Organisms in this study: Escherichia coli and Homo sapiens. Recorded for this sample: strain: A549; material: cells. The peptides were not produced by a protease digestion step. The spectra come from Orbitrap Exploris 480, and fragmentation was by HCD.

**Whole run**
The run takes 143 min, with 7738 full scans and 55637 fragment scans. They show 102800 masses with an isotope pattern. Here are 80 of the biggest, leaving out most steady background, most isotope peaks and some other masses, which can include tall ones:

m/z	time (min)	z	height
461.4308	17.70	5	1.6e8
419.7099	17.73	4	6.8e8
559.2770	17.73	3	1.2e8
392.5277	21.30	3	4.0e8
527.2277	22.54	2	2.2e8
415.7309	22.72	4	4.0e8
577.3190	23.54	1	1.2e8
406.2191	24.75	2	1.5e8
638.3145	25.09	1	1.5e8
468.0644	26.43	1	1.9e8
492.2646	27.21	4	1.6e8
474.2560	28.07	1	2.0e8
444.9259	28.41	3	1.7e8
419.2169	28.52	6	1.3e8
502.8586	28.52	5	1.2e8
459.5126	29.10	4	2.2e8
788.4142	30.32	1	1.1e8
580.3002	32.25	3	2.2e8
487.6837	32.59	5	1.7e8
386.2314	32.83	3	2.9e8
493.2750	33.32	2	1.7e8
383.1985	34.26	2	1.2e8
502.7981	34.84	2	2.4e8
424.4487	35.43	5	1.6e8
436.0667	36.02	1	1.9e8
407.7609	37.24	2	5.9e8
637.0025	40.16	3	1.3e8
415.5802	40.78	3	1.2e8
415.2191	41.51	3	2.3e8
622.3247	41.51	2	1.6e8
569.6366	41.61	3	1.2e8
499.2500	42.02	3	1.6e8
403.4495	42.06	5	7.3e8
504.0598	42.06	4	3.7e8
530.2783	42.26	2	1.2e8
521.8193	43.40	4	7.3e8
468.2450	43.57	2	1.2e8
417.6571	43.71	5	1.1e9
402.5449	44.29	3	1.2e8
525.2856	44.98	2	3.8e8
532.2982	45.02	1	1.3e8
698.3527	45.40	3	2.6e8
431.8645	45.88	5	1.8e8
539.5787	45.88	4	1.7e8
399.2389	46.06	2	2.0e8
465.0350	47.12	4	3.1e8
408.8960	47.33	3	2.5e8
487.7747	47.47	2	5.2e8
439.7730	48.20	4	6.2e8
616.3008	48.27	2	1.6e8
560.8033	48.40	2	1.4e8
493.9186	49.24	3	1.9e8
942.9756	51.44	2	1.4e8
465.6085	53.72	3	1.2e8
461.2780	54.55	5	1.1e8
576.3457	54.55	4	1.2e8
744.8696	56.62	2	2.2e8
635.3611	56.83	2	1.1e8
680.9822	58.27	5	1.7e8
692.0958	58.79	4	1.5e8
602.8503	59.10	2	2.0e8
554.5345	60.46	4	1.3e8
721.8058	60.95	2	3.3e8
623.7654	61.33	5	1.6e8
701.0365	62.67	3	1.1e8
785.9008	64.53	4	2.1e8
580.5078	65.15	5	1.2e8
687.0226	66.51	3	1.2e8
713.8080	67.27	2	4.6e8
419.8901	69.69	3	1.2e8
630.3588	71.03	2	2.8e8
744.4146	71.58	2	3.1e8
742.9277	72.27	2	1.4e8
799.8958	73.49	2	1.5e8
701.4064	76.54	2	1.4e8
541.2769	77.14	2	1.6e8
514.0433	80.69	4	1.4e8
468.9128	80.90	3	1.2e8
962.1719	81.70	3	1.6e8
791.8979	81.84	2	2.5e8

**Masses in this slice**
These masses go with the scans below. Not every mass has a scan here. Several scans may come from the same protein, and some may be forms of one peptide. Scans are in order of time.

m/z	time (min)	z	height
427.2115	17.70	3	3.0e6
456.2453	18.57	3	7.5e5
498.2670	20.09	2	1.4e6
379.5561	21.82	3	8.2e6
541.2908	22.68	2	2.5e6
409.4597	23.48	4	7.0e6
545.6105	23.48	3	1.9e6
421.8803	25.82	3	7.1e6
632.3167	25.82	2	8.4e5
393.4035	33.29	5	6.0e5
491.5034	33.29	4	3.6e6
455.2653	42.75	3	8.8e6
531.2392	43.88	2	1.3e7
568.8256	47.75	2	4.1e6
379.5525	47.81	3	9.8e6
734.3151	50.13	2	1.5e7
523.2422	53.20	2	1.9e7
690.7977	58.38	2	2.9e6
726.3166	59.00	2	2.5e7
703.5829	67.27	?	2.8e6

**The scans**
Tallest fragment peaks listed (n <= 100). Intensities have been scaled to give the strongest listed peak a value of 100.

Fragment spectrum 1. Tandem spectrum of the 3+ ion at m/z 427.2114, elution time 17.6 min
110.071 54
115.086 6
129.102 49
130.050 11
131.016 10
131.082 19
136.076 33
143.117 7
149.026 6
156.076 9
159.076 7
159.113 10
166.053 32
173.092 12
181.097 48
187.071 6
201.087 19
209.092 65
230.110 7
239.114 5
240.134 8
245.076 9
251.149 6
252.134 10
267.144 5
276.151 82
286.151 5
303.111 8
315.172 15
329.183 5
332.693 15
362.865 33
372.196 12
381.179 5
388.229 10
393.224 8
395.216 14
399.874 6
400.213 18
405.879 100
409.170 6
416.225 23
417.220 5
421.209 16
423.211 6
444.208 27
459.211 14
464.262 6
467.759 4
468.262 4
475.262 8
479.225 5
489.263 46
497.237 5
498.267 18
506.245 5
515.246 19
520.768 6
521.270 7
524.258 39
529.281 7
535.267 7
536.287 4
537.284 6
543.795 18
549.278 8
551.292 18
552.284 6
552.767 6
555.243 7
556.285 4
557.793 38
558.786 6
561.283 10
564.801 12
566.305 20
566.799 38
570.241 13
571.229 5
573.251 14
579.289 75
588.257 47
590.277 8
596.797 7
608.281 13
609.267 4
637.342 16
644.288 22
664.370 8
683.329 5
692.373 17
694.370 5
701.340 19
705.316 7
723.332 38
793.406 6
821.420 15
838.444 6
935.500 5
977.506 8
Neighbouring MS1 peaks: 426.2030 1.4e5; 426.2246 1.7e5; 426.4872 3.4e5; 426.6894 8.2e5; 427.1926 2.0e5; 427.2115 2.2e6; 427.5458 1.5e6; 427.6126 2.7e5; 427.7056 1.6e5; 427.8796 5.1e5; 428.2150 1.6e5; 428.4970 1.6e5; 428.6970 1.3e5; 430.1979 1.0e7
Interpretation: SARTYLERHM(ox)
Match probability: 99%
Identified fragments: 110.071 is H immonium | 131.082 is a2 | 136.076 is Y immonium | 159.076 is b2 | 166.053 is y1 | 230.110 is y3(2+) | 239.114 is y2-CH4SO | 303.111 is y2 | 315.172 is b3 | 388.229 is a4 | 395.216 is y3-CH4SO | 405.879 is prec-CH4SO(3+) | 416.225 is b4 | 421.209 is prec-H2O(3+) | 423.211 is int. ERH | 459.211 is y3 | 489.263 is b8(2+) | 524.258 is y4-CH4SO | 529.281 is y8-CH4SO(2+) | 549.278 is b9-NH3(2+) | 551.292 is a5 | 552.767 is y8-NH3(2+) | 557.793 is b9(2+) | 561.283 is y8(2+) | 564.801 is y9-CH4SO(2+) | 570.241 is y4-H2O | 571.229 is y4-NH3 | 579.289 is b5 | 588.257 is y4 | 596.797 is y9(2+) | 637.342 is y5-CH4SO | 683.329 is y5-H2O | 692.373 is b6 | 701.340 is y5 | 821.420 is b7 | 977.506 is b8

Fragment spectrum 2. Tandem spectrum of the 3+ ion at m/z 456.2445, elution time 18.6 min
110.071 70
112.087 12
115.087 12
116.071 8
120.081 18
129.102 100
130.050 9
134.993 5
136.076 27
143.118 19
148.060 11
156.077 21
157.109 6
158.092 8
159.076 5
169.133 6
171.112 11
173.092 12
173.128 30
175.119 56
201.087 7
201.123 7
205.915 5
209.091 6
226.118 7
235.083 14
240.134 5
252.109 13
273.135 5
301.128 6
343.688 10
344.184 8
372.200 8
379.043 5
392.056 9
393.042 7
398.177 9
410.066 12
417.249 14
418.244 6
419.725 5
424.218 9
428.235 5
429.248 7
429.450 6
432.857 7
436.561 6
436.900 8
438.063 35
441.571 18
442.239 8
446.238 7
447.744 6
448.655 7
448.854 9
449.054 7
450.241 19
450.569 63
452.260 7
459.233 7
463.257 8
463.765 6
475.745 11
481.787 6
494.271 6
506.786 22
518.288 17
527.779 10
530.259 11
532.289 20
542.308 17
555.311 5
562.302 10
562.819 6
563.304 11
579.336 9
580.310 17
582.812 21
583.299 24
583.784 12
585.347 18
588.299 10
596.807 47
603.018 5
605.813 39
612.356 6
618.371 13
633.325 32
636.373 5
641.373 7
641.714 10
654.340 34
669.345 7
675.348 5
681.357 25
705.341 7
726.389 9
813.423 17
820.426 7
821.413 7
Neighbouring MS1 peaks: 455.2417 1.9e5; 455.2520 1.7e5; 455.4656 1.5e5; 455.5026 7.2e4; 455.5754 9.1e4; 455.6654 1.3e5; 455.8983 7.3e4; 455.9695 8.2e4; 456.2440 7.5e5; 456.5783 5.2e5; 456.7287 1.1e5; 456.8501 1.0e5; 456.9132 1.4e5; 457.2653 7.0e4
Interpretation: RSQSARTYLER
Match probability: 99%
Identified fragments: 112.087 is R-NH3 immonium | 136.076 is Y immonium | 157.109 is y1-H2O | 158.092 is y1-NH3 | 175.119 is y1 | 343.688 is b6(2+) | 372.200 is b3 | 417.249 is y3 | 446.238 is y7-NH3(2+) | 450.241 is prec-H2O(3+) | 450.569 is prec-NH3(3+) | 459.233 is b4 | 475.745 is b8(2+) | 532.289 is b9(2+) | 562.302 is y9(2+) | 580.310 is y4 | 588.299 is b10-NH3(2+) | 596.807 is b10(2+) | 605.813 is y10(2+) | 669.345 is b6-NH3 | 681.357 is y5 | 820.426 is y6-NH3

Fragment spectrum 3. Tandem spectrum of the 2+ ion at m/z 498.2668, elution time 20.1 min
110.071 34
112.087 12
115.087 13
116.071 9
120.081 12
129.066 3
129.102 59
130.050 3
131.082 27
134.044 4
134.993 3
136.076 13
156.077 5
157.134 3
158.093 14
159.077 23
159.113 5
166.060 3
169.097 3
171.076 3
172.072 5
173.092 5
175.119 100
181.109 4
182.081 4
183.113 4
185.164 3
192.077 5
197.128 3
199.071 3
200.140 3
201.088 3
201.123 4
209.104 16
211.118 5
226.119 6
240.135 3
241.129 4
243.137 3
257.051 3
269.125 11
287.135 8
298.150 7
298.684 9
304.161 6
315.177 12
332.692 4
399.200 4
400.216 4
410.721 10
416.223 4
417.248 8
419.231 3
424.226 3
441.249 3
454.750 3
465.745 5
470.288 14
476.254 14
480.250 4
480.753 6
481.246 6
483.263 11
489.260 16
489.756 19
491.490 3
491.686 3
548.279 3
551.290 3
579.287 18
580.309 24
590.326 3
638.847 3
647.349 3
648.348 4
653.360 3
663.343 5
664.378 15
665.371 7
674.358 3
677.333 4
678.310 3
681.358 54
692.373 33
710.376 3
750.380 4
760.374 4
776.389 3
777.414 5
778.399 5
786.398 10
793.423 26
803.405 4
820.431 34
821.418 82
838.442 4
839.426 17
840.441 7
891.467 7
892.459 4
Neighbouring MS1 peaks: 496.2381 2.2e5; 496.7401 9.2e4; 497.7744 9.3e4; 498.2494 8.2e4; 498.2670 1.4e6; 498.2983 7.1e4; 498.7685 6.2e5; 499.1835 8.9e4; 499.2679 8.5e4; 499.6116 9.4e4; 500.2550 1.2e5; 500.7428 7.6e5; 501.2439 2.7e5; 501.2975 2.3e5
Against scan 2, this peptide measures about 371.19 Da lighter. Shared peaks include scan 2's y1, y3, y4 and y5.
Interpretation: SARTYLER
Match probability: 99%
Identified fragments: 112.087 is R-NH3 immonium | 131.082 is a2 | 136.076 is Y immonium | 158.093 is y1-NH3 | 159.077 is b2 | 175.119 is y1 | 287.135 is y2-NH3 | 298.150 is b3-NH3 | 304.161 is y2 | 315.177 is b3 | 399.200 is b4-NH3 | 400.216 is y3-NH3 | 410.721 is y6-NH3(2+) | 416.223 is b4 | 417.248 is y3 | 419.231 is y6(2+) | 454.750 is y7(2+) | 489.260 is prec-H2O(2+) | 489.756 is prec-NH3(2+) | 551.290 is a5 | 579.287 is b5 | 580.309 is y4 | 663.343 is y5-H2O | 664.378 is a6 | 674.358 is b6-H2O | 681.358 is y5 | 692.373 is b6 | 793.423 is a7 | 803.405 is b7-H2O | 820.431 is y6-NH3 | 821.418 is b7 | 891.467 is y7-NH3

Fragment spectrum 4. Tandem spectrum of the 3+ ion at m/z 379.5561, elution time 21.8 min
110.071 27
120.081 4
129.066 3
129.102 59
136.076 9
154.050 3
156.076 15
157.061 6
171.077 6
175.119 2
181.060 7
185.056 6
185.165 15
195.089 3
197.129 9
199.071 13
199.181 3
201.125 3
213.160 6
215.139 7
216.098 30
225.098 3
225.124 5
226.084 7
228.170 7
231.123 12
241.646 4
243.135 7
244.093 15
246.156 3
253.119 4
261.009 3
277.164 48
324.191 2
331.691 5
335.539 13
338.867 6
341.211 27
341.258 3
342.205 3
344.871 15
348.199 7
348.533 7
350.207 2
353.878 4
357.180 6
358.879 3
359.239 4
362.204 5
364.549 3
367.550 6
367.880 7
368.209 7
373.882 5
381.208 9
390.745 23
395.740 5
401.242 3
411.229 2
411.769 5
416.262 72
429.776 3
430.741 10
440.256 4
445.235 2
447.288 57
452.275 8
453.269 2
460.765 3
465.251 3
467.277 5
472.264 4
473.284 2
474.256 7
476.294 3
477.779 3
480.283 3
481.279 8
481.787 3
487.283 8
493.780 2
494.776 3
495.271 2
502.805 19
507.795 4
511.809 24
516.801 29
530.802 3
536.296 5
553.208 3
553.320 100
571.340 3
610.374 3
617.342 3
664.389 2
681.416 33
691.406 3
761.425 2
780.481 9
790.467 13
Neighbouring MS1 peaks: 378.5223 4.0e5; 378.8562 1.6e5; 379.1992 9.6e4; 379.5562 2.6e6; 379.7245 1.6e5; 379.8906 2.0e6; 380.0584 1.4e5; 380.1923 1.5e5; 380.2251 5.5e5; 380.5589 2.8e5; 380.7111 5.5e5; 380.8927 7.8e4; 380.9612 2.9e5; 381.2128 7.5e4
Interpretation: NELVKHGLRA
Match probability: 99%
Identified fragments: 110.071 is H immonium | 185.165 is int. LV-CO | 195.089 is int. HG | 213.160 is int. LV | 215.139 is int. EL-CO | 216.098 is a2 | 225.124 is int. EL-H2O | 226.084 is b2-H2O | 228.170 is int. VK | 243.135 is int. EL | 244.093 is b2 | 246.156 is y2 | 277.164 is y5(2+) | 324.191 is int. ELV-H2O | 341.211 is y6(2+) | 342.205 is int. ELV | 357.180 is b3 | 359.239 is y3 | 373.882 is prec-NH3(3+) | 390.745 is y7(2+) | 416.262 is y4 | 447.288 is y8(2+) | 502.805 is y9-H2O(2+) | 511.809 is y9(2+) | 536.296 is y5-NH3 | 553.320 is y5 | 664.389 is y6-NH3 | 681.416 is y6 | 780.481 is y7

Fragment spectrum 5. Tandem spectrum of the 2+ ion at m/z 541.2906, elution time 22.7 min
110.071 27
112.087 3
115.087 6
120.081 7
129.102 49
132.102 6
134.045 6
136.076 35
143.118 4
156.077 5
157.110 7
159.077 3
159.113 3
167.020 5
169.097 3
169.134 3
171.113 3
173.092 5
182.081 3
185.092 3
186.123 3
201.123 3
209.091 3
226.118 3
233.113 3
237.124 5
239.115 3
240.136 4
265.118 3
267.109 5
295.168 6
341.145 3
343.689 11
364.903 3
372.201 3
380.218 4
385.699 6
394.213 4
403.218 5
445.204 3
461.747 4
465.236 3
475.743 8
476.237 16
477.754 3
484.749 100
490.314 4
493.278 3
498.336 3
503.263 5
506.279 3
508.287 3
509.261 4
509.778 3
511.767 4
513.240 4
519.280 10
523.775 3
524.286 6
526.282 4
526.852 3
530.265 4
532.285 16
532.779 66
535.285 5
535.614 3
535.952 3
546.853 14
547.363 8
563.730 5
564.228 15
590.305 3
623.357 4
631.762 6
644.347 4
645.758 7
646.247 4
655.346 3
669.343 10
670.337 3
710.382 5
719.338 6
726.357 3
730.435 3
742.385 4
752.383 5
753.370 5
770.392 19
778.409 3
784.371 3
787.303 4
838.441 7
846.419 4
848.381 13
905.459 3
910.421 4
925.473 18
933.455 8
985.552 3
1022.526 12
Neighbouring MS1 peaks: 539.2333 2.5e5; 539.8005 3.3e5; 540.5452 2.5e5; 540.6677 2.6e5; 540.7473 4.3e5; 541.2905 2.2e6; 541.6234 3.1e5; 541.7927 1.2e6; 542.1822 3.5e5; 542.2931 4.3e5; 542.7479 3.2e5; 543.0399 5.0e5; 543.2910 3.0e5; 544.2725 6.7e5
Against scan 2, this peptide measures about 285.15 Da lighter. Recurring here: that scan's b3, b6(2+) and b8(2+). Shifted by that mass: that scan's y3 to 132.102 (y1 here), y4 to 295.168 (y2 here).
Interpretation: RSQSARTYL
Match probability: 99%
Identified fragments: 112.087 is R-NH3 immonium | 132.102 is y1 | 136.076 is Y immonium | 295.168 is y2 | 343.689 is b6(2+) | 372.201 is b3 | 385.699 is b7-NH3(2+) | 394.213 is b7(2+) | 475.743 is b8(2+) | 513.240 is b5-NH3 | 530.265 is b5 | 532.285 is prec-H2O(2+) | 532.779 is prec-NH3(2+) | 535.285 is y4-NH3 | 623.357 is y5 | 669.343 is b6-NH3 | 710.382 is y6 | 770.392 is b7-NH3 | 838.441 is y7 | 925.473 is y8 | 933.455 is b8-NH3

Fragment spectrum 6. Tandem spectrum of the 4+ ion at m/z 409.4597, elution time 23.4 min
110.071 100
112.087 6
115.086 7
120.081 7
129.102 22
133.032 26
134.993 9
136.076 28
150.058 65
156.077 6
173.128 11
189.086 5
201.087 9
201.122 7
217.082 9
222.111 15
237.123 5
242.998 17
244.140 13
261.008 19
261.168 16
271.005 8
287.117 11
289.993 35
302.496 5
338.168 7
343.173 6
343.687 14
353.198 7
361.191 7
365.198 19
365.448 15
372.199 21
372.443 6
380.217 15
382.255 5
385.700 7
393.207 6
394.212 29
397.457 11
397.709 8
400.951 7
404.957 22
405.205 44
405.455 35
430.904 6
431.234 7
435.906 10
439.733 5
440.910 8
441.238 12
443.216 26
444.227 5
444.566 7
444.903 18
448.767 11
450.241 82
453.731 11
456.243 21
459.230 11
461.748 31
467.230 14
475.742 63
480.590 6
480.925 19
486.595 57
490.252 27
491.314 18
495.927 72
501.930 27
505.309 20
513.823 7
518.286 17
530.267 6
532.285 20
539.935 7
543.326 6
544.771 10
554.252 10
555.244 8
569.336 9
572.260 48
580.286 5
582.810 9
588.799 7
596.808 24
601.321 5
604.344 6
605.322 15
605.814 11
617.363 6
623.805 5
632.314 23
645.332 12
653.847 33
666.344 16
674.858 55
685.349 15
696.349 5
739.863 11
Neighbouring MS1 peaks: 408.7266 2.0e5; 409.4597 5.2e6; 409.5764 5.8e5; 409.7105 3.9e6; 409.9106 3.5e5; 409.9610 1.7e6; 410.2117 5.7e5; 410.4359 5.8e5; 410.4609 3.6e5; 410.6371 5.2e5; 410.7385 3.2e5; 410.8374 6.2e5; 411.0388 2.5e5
Relative to scan 2, the neutral mass is about 268.10 Da heavier. Shared peaks include that scan's b3, b4, b6(2+), b8(2+), b9(2+) and b10(2+). Moved by the same mass, divided by the ion's charge: scan 2's y1 to 443.216 (y3 here), y3 to 685.349 (y5 here), y9(2+) to 696.349 (y11(2+) here), y10(2+) to 739.863 (y12(2+) here).
Interpretation: RSQSARTYLERHM
Match probability: 99%
Identified fragments: 110.071 is H immonium | 112.087 is R-NH3 immonium | 136.076 is Y immonium | 150.058 is y1 | 222.111 is y3(2+) | 244.140 is b2 | 287.117 is y2 | 343.173 is y5(2+) | 343.687 is b6(2+) | 372.199 is b3 | 385.700 is b7-NH3(2+) | 394.212 is b7(2+) | 404.957 is prec-H2O(4+) | 405.205 is prec-NH3(4+) | 405.455 is prec-NH3(4+)+i | 431.234 is a4 | 443.216 is y3 | 450.241 is b11(3+) | 459.230 is b4 | 467.230 is b8-NH3(2+) | 475.742 is b8(2+) | 495.927 is b12(3+) | 530.267 is b5 | 532.285 is b9(2+) | 544.771 is y8-NH3(2+) | 554.252 is y4-H2O | 572.260 is y4 | 580.286 is y9-NH3(2+) | 588.799 is y9(2+) | 596.808 is b10(2+) | 623.805 is y10-NH3(2+) | 632.314 is y10(2+) | 666.344 is b11-NH3(2+) | 674.858 is b11(2+) | 685.349 is y5 | 696.349 is y11(2+) | 739.863 is y12(2+)

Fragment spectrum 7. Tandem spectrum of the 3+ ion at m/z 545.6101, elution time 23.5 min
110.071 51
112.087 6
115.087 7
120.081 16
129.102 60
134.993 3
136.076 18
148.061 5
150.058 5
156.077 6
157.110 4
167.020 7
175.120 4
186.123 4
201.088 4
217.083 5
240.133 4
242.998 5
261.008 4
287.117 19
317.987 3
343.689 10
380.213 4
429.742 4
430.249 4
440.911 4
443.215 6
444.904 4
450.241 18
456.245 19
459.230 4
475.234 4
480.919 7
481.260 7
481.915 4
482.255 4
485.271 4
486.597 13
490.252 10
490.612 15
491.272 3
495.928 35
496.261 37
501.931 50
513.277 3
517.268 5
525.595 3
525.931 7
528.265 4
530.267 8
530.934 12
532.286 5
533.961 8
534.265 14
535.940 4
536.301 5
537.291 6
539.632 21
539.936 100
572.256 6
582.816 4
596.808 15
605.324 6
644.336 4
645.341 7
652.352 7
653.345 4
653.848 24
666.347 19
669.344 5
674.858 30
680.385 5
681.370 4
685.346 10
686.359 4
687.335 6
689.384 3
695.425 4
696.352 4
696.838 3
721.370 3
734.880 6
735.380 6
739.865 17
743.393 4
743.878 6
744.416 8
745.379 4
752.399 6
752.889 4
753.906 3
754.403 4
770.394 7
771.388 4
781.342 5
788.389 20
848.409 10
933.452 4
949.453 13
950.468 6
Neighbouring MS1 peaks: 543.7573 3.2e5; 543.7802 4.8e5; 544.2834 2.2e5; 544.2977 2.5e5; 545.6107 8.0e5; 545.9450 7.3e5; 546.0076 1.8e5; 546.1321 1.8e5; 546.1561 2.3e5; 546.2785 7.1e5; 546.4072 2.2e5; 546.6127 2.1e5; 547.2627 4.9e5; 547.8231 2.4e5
The same neutral mass as scan 6, at another charge and at about the same time. Recurring here: scan 6's b11(2+), y1, y2, y3, y4, y5, y11(2+) and y12(2+).
Interpretation: RSQSARTYLERHM
Match probability: 99%
Identified fragments: 110.071 is H immonium | 112.087 is R-NH3 immonium | 136.076 is Y immonium | 150.058 is y1 | 287.117 is y2 | 343.689 is b6(2+) | 443.215 is y3 | 459.230 is b4 | 475.234 is y7(2+) | 530.267 is b5 | 532.286 is b9(2+) | 539.936 is prec-NH3(3+) | 572.256 is y4 | 596.808 is b10(2+) | 666.347 is b11-NH3(2+) | 669.344 is b6-NH3 | 674.858 is b11(2+) | 685.346 is y5 | 686.359 is b6 | 687.335 is y11-H2O(2+) | 696.352 is y11(2+) | 734.880 is b12-NH3(2+) | 735.380 is b12-NH3(2+)+i | 739.865 is y12(2+) | 743.393 is b12(2+) | 770.394 is b7-NH3 | 848.409 is y6 | 933.452 is b8-NH3 | 949.453 is y7 | 950.468 is b8

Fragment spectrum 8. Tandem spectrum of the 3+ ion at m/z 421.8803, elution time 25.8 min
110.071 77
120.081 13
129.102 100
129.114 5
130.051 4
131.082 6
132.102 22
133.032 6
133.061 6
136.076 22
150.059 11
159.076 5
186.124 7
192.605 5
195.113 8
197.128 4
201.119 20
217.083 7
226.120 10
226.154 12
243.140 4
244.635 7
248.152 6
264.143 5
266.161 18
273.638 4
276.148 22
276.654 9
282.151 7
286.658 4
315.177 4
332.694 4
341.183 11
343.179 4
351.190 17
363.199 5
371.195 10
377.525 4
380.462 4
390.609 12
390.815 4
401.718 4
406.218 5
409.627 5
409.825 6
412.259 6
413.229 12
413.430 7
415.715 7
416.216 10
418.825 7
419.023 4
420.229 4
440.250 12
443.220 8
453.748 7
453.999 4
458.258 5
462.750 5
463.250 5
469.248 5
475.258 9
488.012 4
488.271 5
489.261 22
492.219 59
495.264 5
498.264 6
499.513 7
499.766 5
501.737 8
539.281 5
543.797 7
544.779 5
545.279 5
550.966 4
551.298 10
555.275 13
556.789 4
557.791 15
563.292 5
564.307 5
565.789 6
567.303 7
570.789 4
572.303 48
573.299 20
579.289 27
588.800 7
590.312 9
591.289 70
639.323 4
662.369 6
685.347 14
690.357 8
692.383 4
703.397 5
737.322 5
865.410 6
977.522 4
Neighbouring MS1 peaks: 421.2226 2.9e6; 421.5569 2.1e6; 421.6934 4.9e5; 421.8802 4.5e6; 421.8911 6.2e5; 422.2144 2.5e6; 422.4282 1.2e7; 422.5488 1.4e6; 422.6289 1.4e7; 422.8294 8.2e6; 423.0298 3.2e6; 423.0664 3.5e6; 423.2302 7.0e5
Relative to scan 1, this peptide measures about 15.99 Da lighter. Recurring here: scan 1's b2, b3, b5, b6, b8, b8(2+) and b9(2+). Moved by the same mass, divided by the ion's charge: scan 1's y1 to 150.059, y3 to 443.220, y5 to 685.347, y9(2+) to 588.800.
Interpretation: SARTYLERHM
Match probability: 99%
Identified fragments: 110.071 is H immonium | 129.114 is R immonium | 131.082 is a2 | 136.076 is Y immonium | 150.059 is y1 | 159.076 is b2 | 315.177 is b3 | 343.179 is y5(2+) | 443.220 is y3 | 489.261 is b8(2+) | 544.779 is y8-NH3(2+) | 545.279 is y8-NH3(2+)+i | 551.298 is a5 | 557.791 is b9(2+) | 579.289 is b5 | 588.800 is y9(2+) | 685.347 is y5 | 692.383 is b6 | 977.522 is b8
Apparently also in the isolation window: YRGDVVPKDVN/3 at m/z 421.22, with 133.061 is y1 | 492.219 is b4 | 572.303 is y5 | 591.289 is b5 | 690.357 is b6

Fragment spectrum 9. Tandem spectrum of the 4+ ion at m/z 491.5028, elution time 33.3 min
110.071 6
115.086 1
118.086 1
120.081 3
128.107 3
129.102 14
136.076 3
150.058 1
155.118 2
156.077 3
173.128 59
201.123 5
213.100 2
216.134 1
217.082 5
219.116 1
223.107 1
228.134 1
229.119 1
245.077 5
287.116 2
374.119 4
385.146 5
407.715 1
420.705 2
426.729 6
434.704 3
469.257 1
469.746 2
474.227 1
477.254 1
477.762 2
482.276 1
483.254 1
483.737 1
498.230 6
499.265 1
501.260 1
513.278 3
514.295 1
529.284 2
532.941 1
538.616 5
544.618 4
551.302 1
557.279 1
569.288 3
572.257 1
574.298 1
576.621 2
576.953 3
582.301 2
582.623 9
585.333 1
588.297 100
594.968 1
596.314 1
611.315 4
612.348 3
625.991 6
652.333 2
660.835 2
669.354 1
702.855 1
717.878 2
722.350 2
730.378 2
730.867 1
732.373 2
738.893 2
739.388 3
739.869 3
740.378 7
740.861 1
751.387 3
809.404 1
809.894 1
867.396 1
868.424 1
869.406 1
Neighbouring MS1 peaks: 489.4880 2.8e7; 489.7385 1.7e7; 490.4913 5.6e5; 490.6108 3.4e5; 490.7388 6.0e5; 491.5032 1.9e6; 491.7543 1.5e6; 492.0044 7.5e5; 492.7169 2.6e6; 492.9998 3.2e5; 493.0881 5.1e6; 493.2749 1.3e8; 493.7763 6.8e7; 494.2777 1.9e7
Relative to scan 6, this peptide measures about 328.17 Da heavier. Recurring here: scan 6's y1, y2, y4 and y12(2+).
Interpretation: SIGARSQSARTYLERHM
Match probability: 98%
Identified fragments: 110.071 is H immonium | 136.076 is Y immonium | 150.058 is y1 | 173.128 is a2 | 201.123 is b2 | 229.119 is y5(3+) | 287.116 is y2 | 469.746 is y16(4+) | 499.265 is b10-NH3(2+) | 569.288 is y14(3+) | 572.257 is y4 | 588.297 is y15(3+) | 625.991 is y16(3+) | 730.867 is y12-H2O(2+) | 739.869 is y12(2+) | 809.404 is y13-NH3(2+)

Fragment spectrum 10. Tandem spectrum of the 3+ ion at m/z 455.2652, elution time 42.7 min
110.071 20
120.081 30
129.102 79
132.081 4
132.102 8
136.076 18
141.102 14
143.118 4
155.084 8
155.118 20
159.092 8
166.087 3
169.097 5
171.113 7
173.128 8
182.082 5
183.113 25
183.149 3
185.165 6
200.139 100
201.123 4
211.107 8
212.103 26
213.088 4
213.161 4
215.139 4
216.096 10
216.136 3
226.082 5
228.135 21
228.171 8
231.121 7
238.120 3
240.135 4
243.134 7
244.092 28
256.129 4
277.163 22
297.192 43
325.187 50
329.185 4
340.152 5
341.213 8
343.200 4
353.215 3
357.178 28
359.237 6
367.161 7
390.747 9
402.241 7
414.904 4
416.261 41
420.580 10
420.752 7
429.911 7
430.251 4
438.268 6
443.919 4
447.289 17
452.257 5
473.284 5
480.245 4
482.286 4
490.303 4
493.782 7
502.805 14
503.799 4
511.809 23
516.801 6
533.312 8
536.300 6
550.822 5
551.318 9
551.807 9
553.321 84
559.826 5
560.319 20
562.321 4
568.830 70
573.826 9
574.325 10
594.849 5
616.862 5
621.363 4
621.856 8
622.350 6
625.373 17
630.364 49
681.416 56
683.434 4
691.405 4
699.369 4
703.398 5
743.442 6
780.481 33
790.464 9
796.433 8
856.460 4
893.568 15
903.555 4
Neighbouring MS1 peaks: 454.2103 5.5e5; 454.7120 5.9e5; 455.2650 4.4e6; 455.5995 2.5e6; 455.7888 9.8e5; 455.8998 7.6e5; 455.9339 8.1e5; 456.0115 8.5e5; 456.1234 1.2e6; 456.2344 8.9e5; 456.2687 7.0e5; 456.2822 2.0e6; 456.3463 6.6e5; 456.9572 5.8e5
Against scan 4, this peptide measures about 227.13 Da heavier. The peaks in common include scan 4's y5, y5(2+), y6, y6(2+), y7, y7(2+), y8(2+) and y9(2+).
Interpretation: NLNELVKHGLRA
Match probability: 99%
Identified fragments: 110.071 is H immonium | 143.118 is int. GL-CO | 171.113 is int. GL | 185.165 is int. LV-CO | 200.139 is a2 | 211.107 is b2-NH3 | 213.161 is int. LV | 215.139 is int. EL-CO | 216.096 is int. NE-CO | 226.082 is int. NE-H2O | 228.135 is b2 | 228.171 is int. VK | 243.134 is int. EL | 244.092 is int. NE | 277.163 is y5(2+) | 341.213 is y6(2+) | 357.178 is int. LNE | 359.237 is y3 | 390.747 is y7(2+) | 416.261 is y4 | 447.289 is y8(2+) | 502.805 is y9-H2O(2+) | 511.809 is y9(2+) | 536.300 is y5-NH3 | 550.822 is b10-H2O(2+) | 553.321 is y5 | 559.826 is b10(2+) | 560.319 is y10-NH3(2+) | 568.830 is y10(2+) | 616.862 is y11-NH3(2+) | 625.373 is y11(2+) | 681.416 is y6 | 780.481 is y7 | 893.568 is y8

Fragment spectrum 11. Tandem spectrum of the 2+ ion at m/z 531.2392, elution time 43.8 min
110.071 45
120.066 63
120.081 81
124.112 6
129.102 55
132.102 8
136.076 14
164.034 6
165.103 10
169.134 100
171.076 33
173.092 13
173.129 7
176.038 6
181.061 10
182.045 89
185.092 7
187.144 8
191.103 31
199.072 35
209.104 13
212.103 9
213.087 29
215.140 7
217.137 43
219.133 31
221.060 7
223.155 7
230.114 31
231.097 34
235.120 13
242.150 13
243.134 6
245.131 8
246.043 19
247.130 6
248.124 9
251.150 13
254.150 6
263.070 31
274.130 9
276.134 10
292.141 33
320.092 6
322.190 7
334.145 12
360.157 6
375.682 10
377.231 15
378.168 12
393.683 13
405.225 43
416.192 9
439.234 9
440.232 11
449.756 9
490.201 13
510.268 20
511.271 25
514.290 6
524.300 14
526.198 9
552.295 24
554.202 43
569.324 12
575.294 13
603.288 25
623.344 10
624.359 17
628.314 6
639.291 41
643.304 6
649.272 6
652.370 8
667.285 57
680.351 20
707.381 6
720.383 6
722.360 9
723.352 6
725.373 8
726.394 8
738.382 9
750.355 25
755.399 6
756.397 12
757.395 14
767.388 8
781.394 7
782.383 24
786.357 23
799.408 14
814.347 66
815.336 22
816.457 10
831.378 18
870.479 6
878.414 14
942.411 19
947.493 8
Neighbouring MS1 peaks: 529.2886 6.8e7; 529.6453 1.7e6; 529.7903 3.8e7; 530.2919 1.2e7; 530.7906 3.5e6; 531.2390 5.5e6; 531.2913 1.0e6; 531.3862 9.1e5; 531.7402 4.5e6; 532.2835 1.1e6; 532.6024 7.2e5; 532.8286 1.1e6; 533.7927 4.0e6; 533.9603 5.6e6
Interpretation: DM(ox)GPHIFQT
Match probability: 99%
Identified fragments: 110.071 is H immonium | 120.066 is y1 | 120.081 is F immonium | 199.072 is b2-CH4SO | 230.114 is y2-H2O | 231.097 is y2-NH3 | 248.124 is y2 | 263.070 is b2 | 292.141 is int. GPH | 320.092 is b3 | 334.145 is b6(2+) | 378.168 is y3-NH3 | 405.225 is int. GPHI | 490.201 is b5-CH4SO | 554.202 is b5 | 603.288 is b6-CH4SO | 628.314 is y5-NH3 | 639.291 is a6 | 649.272 is b6-H2O | 667.285 is b6 | 725.373 is y6-NH3 | 750.355 is b7-CH4SO | 781.394 is y7-H2O | 782.383 is y7-NH3 | 786.357 is a7 | 799.408 is y7 | 814.347 is b7 | 878.414 is b8-CH4SO | 942.411 is b8

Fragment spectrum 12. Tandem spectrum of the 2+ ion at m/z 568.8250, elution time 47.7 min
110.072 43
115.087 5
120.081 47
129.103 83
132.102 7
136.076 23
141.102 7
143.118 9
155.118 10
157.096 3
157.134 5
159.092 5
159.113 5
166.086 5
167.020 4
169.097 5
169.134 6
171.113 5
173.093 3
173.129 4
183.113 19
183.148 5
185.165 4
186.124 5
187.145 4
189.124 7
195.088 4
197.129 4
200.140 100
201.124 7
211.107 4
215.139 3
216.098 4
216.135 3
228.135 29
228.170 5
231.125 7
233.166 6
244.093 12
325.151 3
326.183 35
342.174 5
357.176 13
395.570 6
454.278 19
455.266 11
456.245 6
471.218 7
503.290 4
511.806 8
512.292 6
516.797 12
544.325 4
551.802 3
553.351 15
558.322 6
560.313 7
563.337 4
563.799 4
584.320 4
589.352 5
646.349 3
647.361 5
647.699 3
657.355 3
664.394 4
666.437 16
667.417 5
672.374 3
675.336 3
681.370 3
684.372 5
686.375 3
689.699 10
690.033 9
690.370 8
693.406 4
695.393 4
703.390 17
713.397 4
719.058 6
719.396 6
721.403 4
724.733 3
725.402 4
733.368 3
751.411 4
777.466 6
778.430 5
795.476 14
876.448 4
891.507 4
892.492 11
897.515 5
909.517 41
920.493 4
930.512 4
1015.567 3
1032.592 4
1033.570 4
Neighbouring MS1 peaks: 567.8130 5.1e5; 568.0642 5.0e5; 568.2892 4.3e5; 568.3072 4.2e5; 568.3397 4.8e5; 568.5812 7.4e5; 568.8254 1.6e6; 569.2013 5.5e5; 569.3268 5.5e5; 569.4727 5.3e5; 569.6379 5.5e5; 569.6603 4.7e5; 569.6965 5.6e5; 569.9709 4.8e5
Against scan 10, the neutral mass is about 227.14 Da lighter. The peaks in common include scan 10's b2. Shifted by that mass: that scan's y3 to 132.102 (y1 here), y4 to 189.124 (y2 here), y5 to 326.183 (y3 here), y6 to 454.278 (y4 here), y7 to 553.351 (y5 here).
Interpretation: NLNELVKHGL
Match probability: 99%
Identified fragments: 110.072 is H immonium | 132.102 is y1 | 171.113 is y2-H2O | 189.124 is y2 | 195.088 is int. HG | 200.140 is a2 | 211.107 is b2-NH3 | 216.098 is int. NE-CO | 228.135 is b2 | 228.170 is int. VK | 244.093 is int. NE | 325.151 is b3-NH3 | 326.183 is y3 | 342.174 is b3 | 357.176 is int. LNE | 454.278 is y4 | 455.266 is y8(2+) | 456.245 is int. NELV | 471.218 is b4 | 503.290 is y9-NH3(2+) | 511.806 is y9(2+) | 553.351 is y5 | 560.313 is prec-NH3(2+) | 666.437 is y6 | 777.466 is y7-H2O | 795.476 is y7 | 891.507 is y8-H2O | 892.492 is y8-NH3 | 909.517 is y8 | 930.512 is b8-H2O

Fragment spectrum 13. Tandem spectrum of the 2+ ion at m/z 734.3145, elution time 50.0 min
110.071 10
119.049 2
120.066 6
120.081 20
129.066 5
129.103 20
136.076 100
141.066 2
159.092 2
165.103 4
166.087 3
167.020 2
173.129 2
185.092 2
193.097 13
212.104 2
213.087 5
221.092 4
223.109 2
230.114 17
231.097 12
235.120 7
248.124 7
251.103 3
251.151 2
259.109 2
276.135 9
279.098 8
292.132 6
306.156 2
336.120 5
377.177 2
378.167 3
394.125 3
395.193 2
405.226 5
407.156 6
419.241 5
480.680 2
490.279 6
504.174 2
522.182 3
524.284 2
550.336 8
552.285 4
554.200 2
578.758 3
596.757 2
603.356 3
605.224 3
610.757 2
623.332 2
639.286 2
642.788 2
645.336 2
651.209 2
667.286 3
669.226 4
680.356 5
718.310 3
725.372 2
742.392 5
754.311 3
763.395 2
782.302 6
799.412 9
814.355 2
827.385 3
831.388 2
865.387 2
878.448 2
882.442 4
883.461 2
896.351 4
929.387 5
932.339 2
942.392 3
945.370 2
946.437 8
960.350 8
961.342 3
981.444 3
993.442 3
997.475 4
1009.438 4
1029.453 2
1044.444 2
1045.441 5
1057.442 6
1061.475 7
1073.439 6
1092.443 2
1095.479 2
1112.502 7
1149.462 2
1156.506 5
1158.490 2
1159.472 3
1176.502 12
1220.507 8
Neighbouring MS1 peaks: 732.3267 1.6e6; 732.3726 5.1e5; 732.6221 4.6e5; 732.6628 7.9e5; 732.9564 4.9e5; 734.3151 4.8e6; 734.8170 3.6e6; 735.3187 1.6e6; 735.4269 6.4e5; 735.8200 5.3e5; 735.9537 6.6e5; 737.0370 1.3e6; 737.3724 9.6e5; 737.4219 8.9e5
Against scan 11, the neutral mass is about 406.15 Da heavier. Shared peaks include that scan's y1, y2 and y7. Moved by the same mass: scan 11's b2 to 669.226 (b6 here), b5 to 960.350 (b9 here), b6 to 1073.439 (b10 here), b7 to 1220.507 (b11 here).
Interpretation: AGYDDM(ox)GPHIFQT
Match probability: 99%
Identified fragments: 110.071 is H immonium | 120.066 is y1 | 120.081 is F immonium | 129.066 is b2 | 136.076 is Y immonium | 193.097 is int. GY-CO | 221.092 is int. GY | 230.114 is y2-H2O | 231.097 is y2-NH3 | 235.120 is int. PH | 248.124 is y2 | 251.103 is int. YD-CO | 251.151 is int. HI | 276.135 is int. FQ | 279.098 is int. YD | 292.132 is b3 | 336.120 is int. GYD | 378.167 is y3-NH3 | 394.125 is int. YDD | 395.193 is y3 | 405.226 is int. GPHI | 407.156 is b4 | 480.680 is b9(2+) | 504.174 is b5-H2O | 522.182 is b5 | 605.224 is b6-CH4SO | 610.757 is b11(2+) | 623.332 is int. PHIFQ | 645.336 is y5 | 651.209 is b6-H2O | 669.226 is b6 | 742.392 is y6 | 799.412 is y7 | 896.351 is b9-CH4SO | 946.437 is y8 | 960.350 is b9 | 997.475 is y9-CH4SO | 1009.438 is b10-CH4SO | 1044.444 is y9-NH3 | 1045.441 is a10 | 1061.475 is y9 | 1073.439 is b10 | 1112.502 is y10-CH4SO | 1156.506 is b11-CH4SO | 1158.490 is y10-H2O | 1159.472 is y10-NH3 | 1176.502 is y10 | 1220.507 is b11

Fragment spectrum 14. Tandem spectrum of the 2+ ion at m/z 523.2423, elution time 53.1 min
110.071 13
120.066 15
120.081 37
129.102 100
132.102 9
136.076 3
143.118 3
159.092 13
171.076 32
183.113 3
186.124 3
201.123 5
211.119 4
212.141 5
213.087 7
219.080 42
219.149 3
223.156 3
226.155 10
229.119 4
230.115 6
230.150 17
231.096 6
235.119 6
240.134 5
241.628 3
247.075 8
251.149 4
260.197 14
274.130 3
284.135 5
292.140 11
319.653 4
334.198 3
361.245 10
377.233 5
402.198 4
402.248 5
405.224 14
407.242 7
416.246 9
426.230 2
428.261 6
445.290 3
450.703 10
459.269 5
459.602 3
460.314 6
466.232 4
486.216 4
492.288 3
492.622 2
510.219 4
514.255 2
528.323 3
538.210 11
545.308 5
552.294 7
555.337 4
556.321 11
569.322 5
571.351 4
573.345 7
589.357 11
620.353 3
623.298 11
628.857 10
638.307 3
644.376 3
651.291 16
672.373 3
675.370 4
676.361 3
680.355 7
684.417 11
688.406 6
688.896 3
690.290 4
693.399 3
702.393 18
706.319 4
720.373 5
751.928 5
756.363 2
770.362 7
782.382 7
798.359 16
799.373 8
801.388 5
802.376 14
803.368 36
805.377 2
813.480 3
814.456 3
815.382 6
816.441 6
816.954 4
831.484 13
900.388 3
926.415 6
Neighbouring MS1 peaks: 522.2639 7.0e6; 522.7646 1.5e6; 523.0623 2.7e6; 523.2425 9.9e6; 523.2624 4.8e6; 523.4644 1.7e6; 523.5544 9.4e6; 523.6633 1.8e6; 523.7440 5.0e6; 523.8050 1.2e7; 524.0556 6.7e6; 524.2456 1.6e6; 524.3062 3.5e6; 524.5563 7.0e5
Relative to scan 11, the neutral mass is about 15.99 Da lighter. Shared peaks include that scan's y1. Shifted by that mass: that scan's b2 to 247.075, b5 to 538.210, b6 to 651.291, b7 to 798.359, b8 to 926.415.
Interpretation: DMGPHIFQT
Match probability: 98%
Identified fragments: 110.071 is H immonium | 120.066 is y1 | 120.081 is F immonium | 219.080 is a2 | 230.115 is y2-H2O | 231.096 is y2-NH3 | 247.075 is b2 | 292.140 is int. GPH | 405.224 is int. GPHI | 538.210 is b5 | 623.298 is a6 | 651.291 is b6 | 770.362 is a7 | 782.382 is y7-NH3 | 798.359 is b7 | 926.415 is b8
Apparently also in the isolation window: ARLSQKFPKAEFVEVTKL/4 at m/z 523.56, with 132.102 is y1 | 260.197 is y2 | 361.245 is y3 | 428.261 is b4 | 460.314 is y4 | 556.321 is b5 | 589.357 is y5 | 684.417 is b6 | 831.484 is b7

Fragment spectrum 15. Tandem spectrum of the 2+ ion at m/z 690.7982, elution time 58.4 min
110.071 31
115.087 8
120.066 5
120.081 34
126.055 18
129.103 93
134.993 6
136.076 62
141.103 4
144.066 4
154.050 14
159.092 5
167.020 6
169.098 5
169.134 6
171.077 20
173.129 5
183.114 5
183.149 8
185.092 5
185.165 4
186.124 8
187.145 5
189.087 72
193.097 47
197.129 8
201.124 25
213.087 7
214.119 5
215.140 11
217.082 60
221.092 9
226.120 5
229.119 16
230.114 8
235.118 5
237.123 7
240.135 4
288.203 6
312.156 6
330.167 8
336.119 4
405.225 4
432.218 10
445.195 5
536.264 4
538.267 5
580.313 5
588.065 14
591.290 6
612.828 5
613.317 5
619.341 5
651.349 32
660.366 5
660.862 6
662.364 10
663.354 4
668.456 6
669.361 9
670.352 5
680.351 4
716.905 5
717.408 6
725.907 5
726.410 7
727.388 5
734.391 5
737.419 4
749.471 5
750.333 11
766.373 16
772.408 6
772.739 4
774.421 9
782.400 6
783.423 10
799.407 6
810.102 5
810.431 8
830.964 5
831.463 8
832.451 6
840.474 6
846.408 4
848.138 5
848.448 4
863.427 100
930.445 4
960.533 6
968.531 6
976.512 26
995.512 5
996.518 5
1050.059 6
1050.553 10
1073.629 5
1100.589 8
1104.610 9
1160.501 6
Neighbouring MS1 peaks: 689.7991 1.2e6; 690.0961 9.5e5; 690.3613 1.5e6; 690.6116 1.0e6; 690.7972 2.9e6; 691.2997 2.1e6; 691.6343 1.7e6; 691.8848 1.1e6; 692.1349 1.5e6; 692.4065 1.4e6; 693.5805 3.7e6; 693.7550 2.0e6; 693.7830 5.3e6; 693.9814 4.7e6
Interpretation: GYDDMGPHIFQT
Match probability: 90%
Identified fragments: 110.071 is H immonium | 120.066 is y1 | 120.081 is F immonium | 136.076 is Y immonium | 193.097 is a2 | 221.092 is b2 | 230.114 is y2-H2O | 336.119 is b3 | 799.407 is y7 | 930.445 is y8 | 1160.501 is y10
Apparently also in the isolation window: SELDLTYGNRYKNVKLPDAYERL/4 at m/z 690.11, with 217.082 is b2 | 288.203 is y2 | 330.167 is b3 | 445.195 is b4 | 651.349 is y5 | 766.373 is y6 | 863.427 is y7 | 976.512 is y8

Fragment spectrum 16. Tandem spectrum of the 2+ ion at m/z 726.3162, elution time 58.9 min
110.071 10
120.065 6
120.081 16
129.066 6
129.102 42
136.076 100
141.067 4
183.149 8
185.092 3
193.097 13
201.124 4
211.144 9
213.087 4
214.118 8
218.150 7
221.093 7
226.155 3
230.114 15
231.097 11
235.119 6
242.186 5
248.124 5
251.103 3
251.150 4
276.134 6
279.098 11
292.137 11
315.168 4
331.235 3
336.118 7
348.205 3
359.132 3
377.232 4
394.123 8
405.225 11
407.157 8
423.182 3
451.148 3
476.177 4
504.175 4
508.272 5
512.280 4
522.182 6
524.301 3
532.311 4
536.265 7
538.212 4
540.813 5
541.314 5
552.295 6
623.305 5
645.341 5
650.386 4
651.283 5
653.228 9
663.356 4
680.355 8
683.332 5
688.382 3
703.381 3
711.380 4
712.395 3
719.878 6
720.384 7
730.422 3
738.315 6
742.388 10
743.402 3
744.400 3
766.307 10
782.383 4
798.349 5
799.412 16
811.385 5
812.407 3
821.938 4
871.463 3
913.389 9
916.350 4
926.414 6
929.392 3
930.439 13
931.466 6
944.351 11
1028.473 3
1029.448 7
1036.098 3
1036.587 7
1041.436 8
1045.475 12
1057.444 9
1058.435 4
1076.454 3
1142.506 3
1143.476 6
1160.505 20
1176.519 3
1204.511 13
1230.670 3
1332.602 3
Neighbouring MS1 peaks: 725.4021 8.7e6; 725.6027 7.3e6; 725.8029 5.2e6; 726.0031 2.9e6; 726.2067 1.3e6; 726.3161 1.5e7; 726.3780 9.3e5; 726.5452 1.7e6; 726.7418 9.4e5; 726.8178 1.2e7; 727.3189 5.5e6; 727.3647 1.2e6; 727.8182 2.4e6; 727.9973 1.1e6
Compared with scan 13, the neutral mass is about 16.00 Da lighter. The peaks in common include that scan's b2, b4, b5, y1, y2, y5, y6 and y7. Shifted by that mass: that scan's b6 to 653.228, b9 to 944.351, b10 to 1057.444, b11 to 1204.511, y8 to 930.439.
Interpretation: AGYDDMGPHIFQT
Match probability: 99%
Identified fragments: 110.071 is H immonium | 120.065 is y1 | 120.081 is F immonium | 129.066 is b2 | 136.076 is Y immonium | 193.097 is int. GY-CO | 221.093 is int. GY | 230.114 is y2-H2O | 231.097 is y2-NH3 | 235.119 is int. PH | 248.124 is y2 | 251.103 is int. YD-CO | 251.150 is int. HI | 276.134 is int. FQ | 279.098 is int. YD | 336.118 is int. GYD | 348.205 is int. PHI | 394.123 is int. YDD | 405.225 is int. GPHI | 407.157 is b4 | 423.182 is int. MGPH | 451.148 is int. GYDD | 504.175 is b5-H2O | 508.272 is y4 | 522.182 is b5 | 645.341 is y5 | 653.228 is b6 | 742.388 is y6 | 782.383 is y7-NH3 | 799.412 is y7 | 930.439 is y8 | 944.351 is b9 | 1029.448 is a10 | 1045.475 is y9 | 1057.444 is b10 | 1142.506 is y10-H2O | 1143.476 is y10-NH3 | 1160.505 is y10 | 1176.519 is a11 | 1204.511 is b11

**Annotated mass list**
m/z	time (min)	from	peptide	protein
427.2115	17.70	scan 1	SARTYLERHM(ox)	PSMA1
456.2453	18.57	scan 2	RSQSARTYLER	PSMA1
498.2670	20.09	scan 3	SARTYLER	PSMA1
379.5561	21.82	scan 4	NELVKHGLRA	PSMA1
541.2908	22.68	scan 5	RSQSARTYL	PSMA1
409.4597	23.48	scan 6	RSQSARTYLERHM	PSMA1
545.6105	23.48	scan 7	RSQSARTYLERHM	PSMA1
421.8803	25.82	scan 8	SARTYLERHM	PSMA1
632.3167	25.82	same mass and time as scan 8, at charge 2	SARTYLERHM	PSMA1
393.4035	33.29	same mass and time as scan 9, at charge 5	SIGARSQSARTYLERHM	PSMA1
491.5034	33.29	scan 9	SIGARSQSARTYLERHM	PSMA1
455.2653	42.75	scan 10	NLNELVKHGLRA	PSMA1
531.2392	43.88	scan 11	DM(ox)GPHIFQT	PSMA1
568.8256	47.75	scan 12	NLNELVKHGL	PSMA1
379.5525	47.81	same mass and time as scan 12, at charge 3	NLNELVKHGL	PSMA1
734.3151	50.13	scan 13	AGYDDM(ox)GPHIFQT	PSMA1
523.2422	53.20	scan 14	DMGPHIFQT	PSMA1
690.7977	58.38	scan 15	GYDDMGPHIFQT	PSMA1
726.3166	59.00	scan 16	AGYDDMGPHIFQT	PSMA1
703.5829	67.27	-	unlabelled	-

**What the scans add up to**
- Scans 1, 2, 3, 4, 5, 6, 7, 8, 9, 10, 11, 12, 13, 14, 15 and 16: 12 peptides of Proteasome subunit alpha type-1 (PSMA1, P25786). These scans cover residues 135-147, 160-176 and 183-194 of its 263 residues.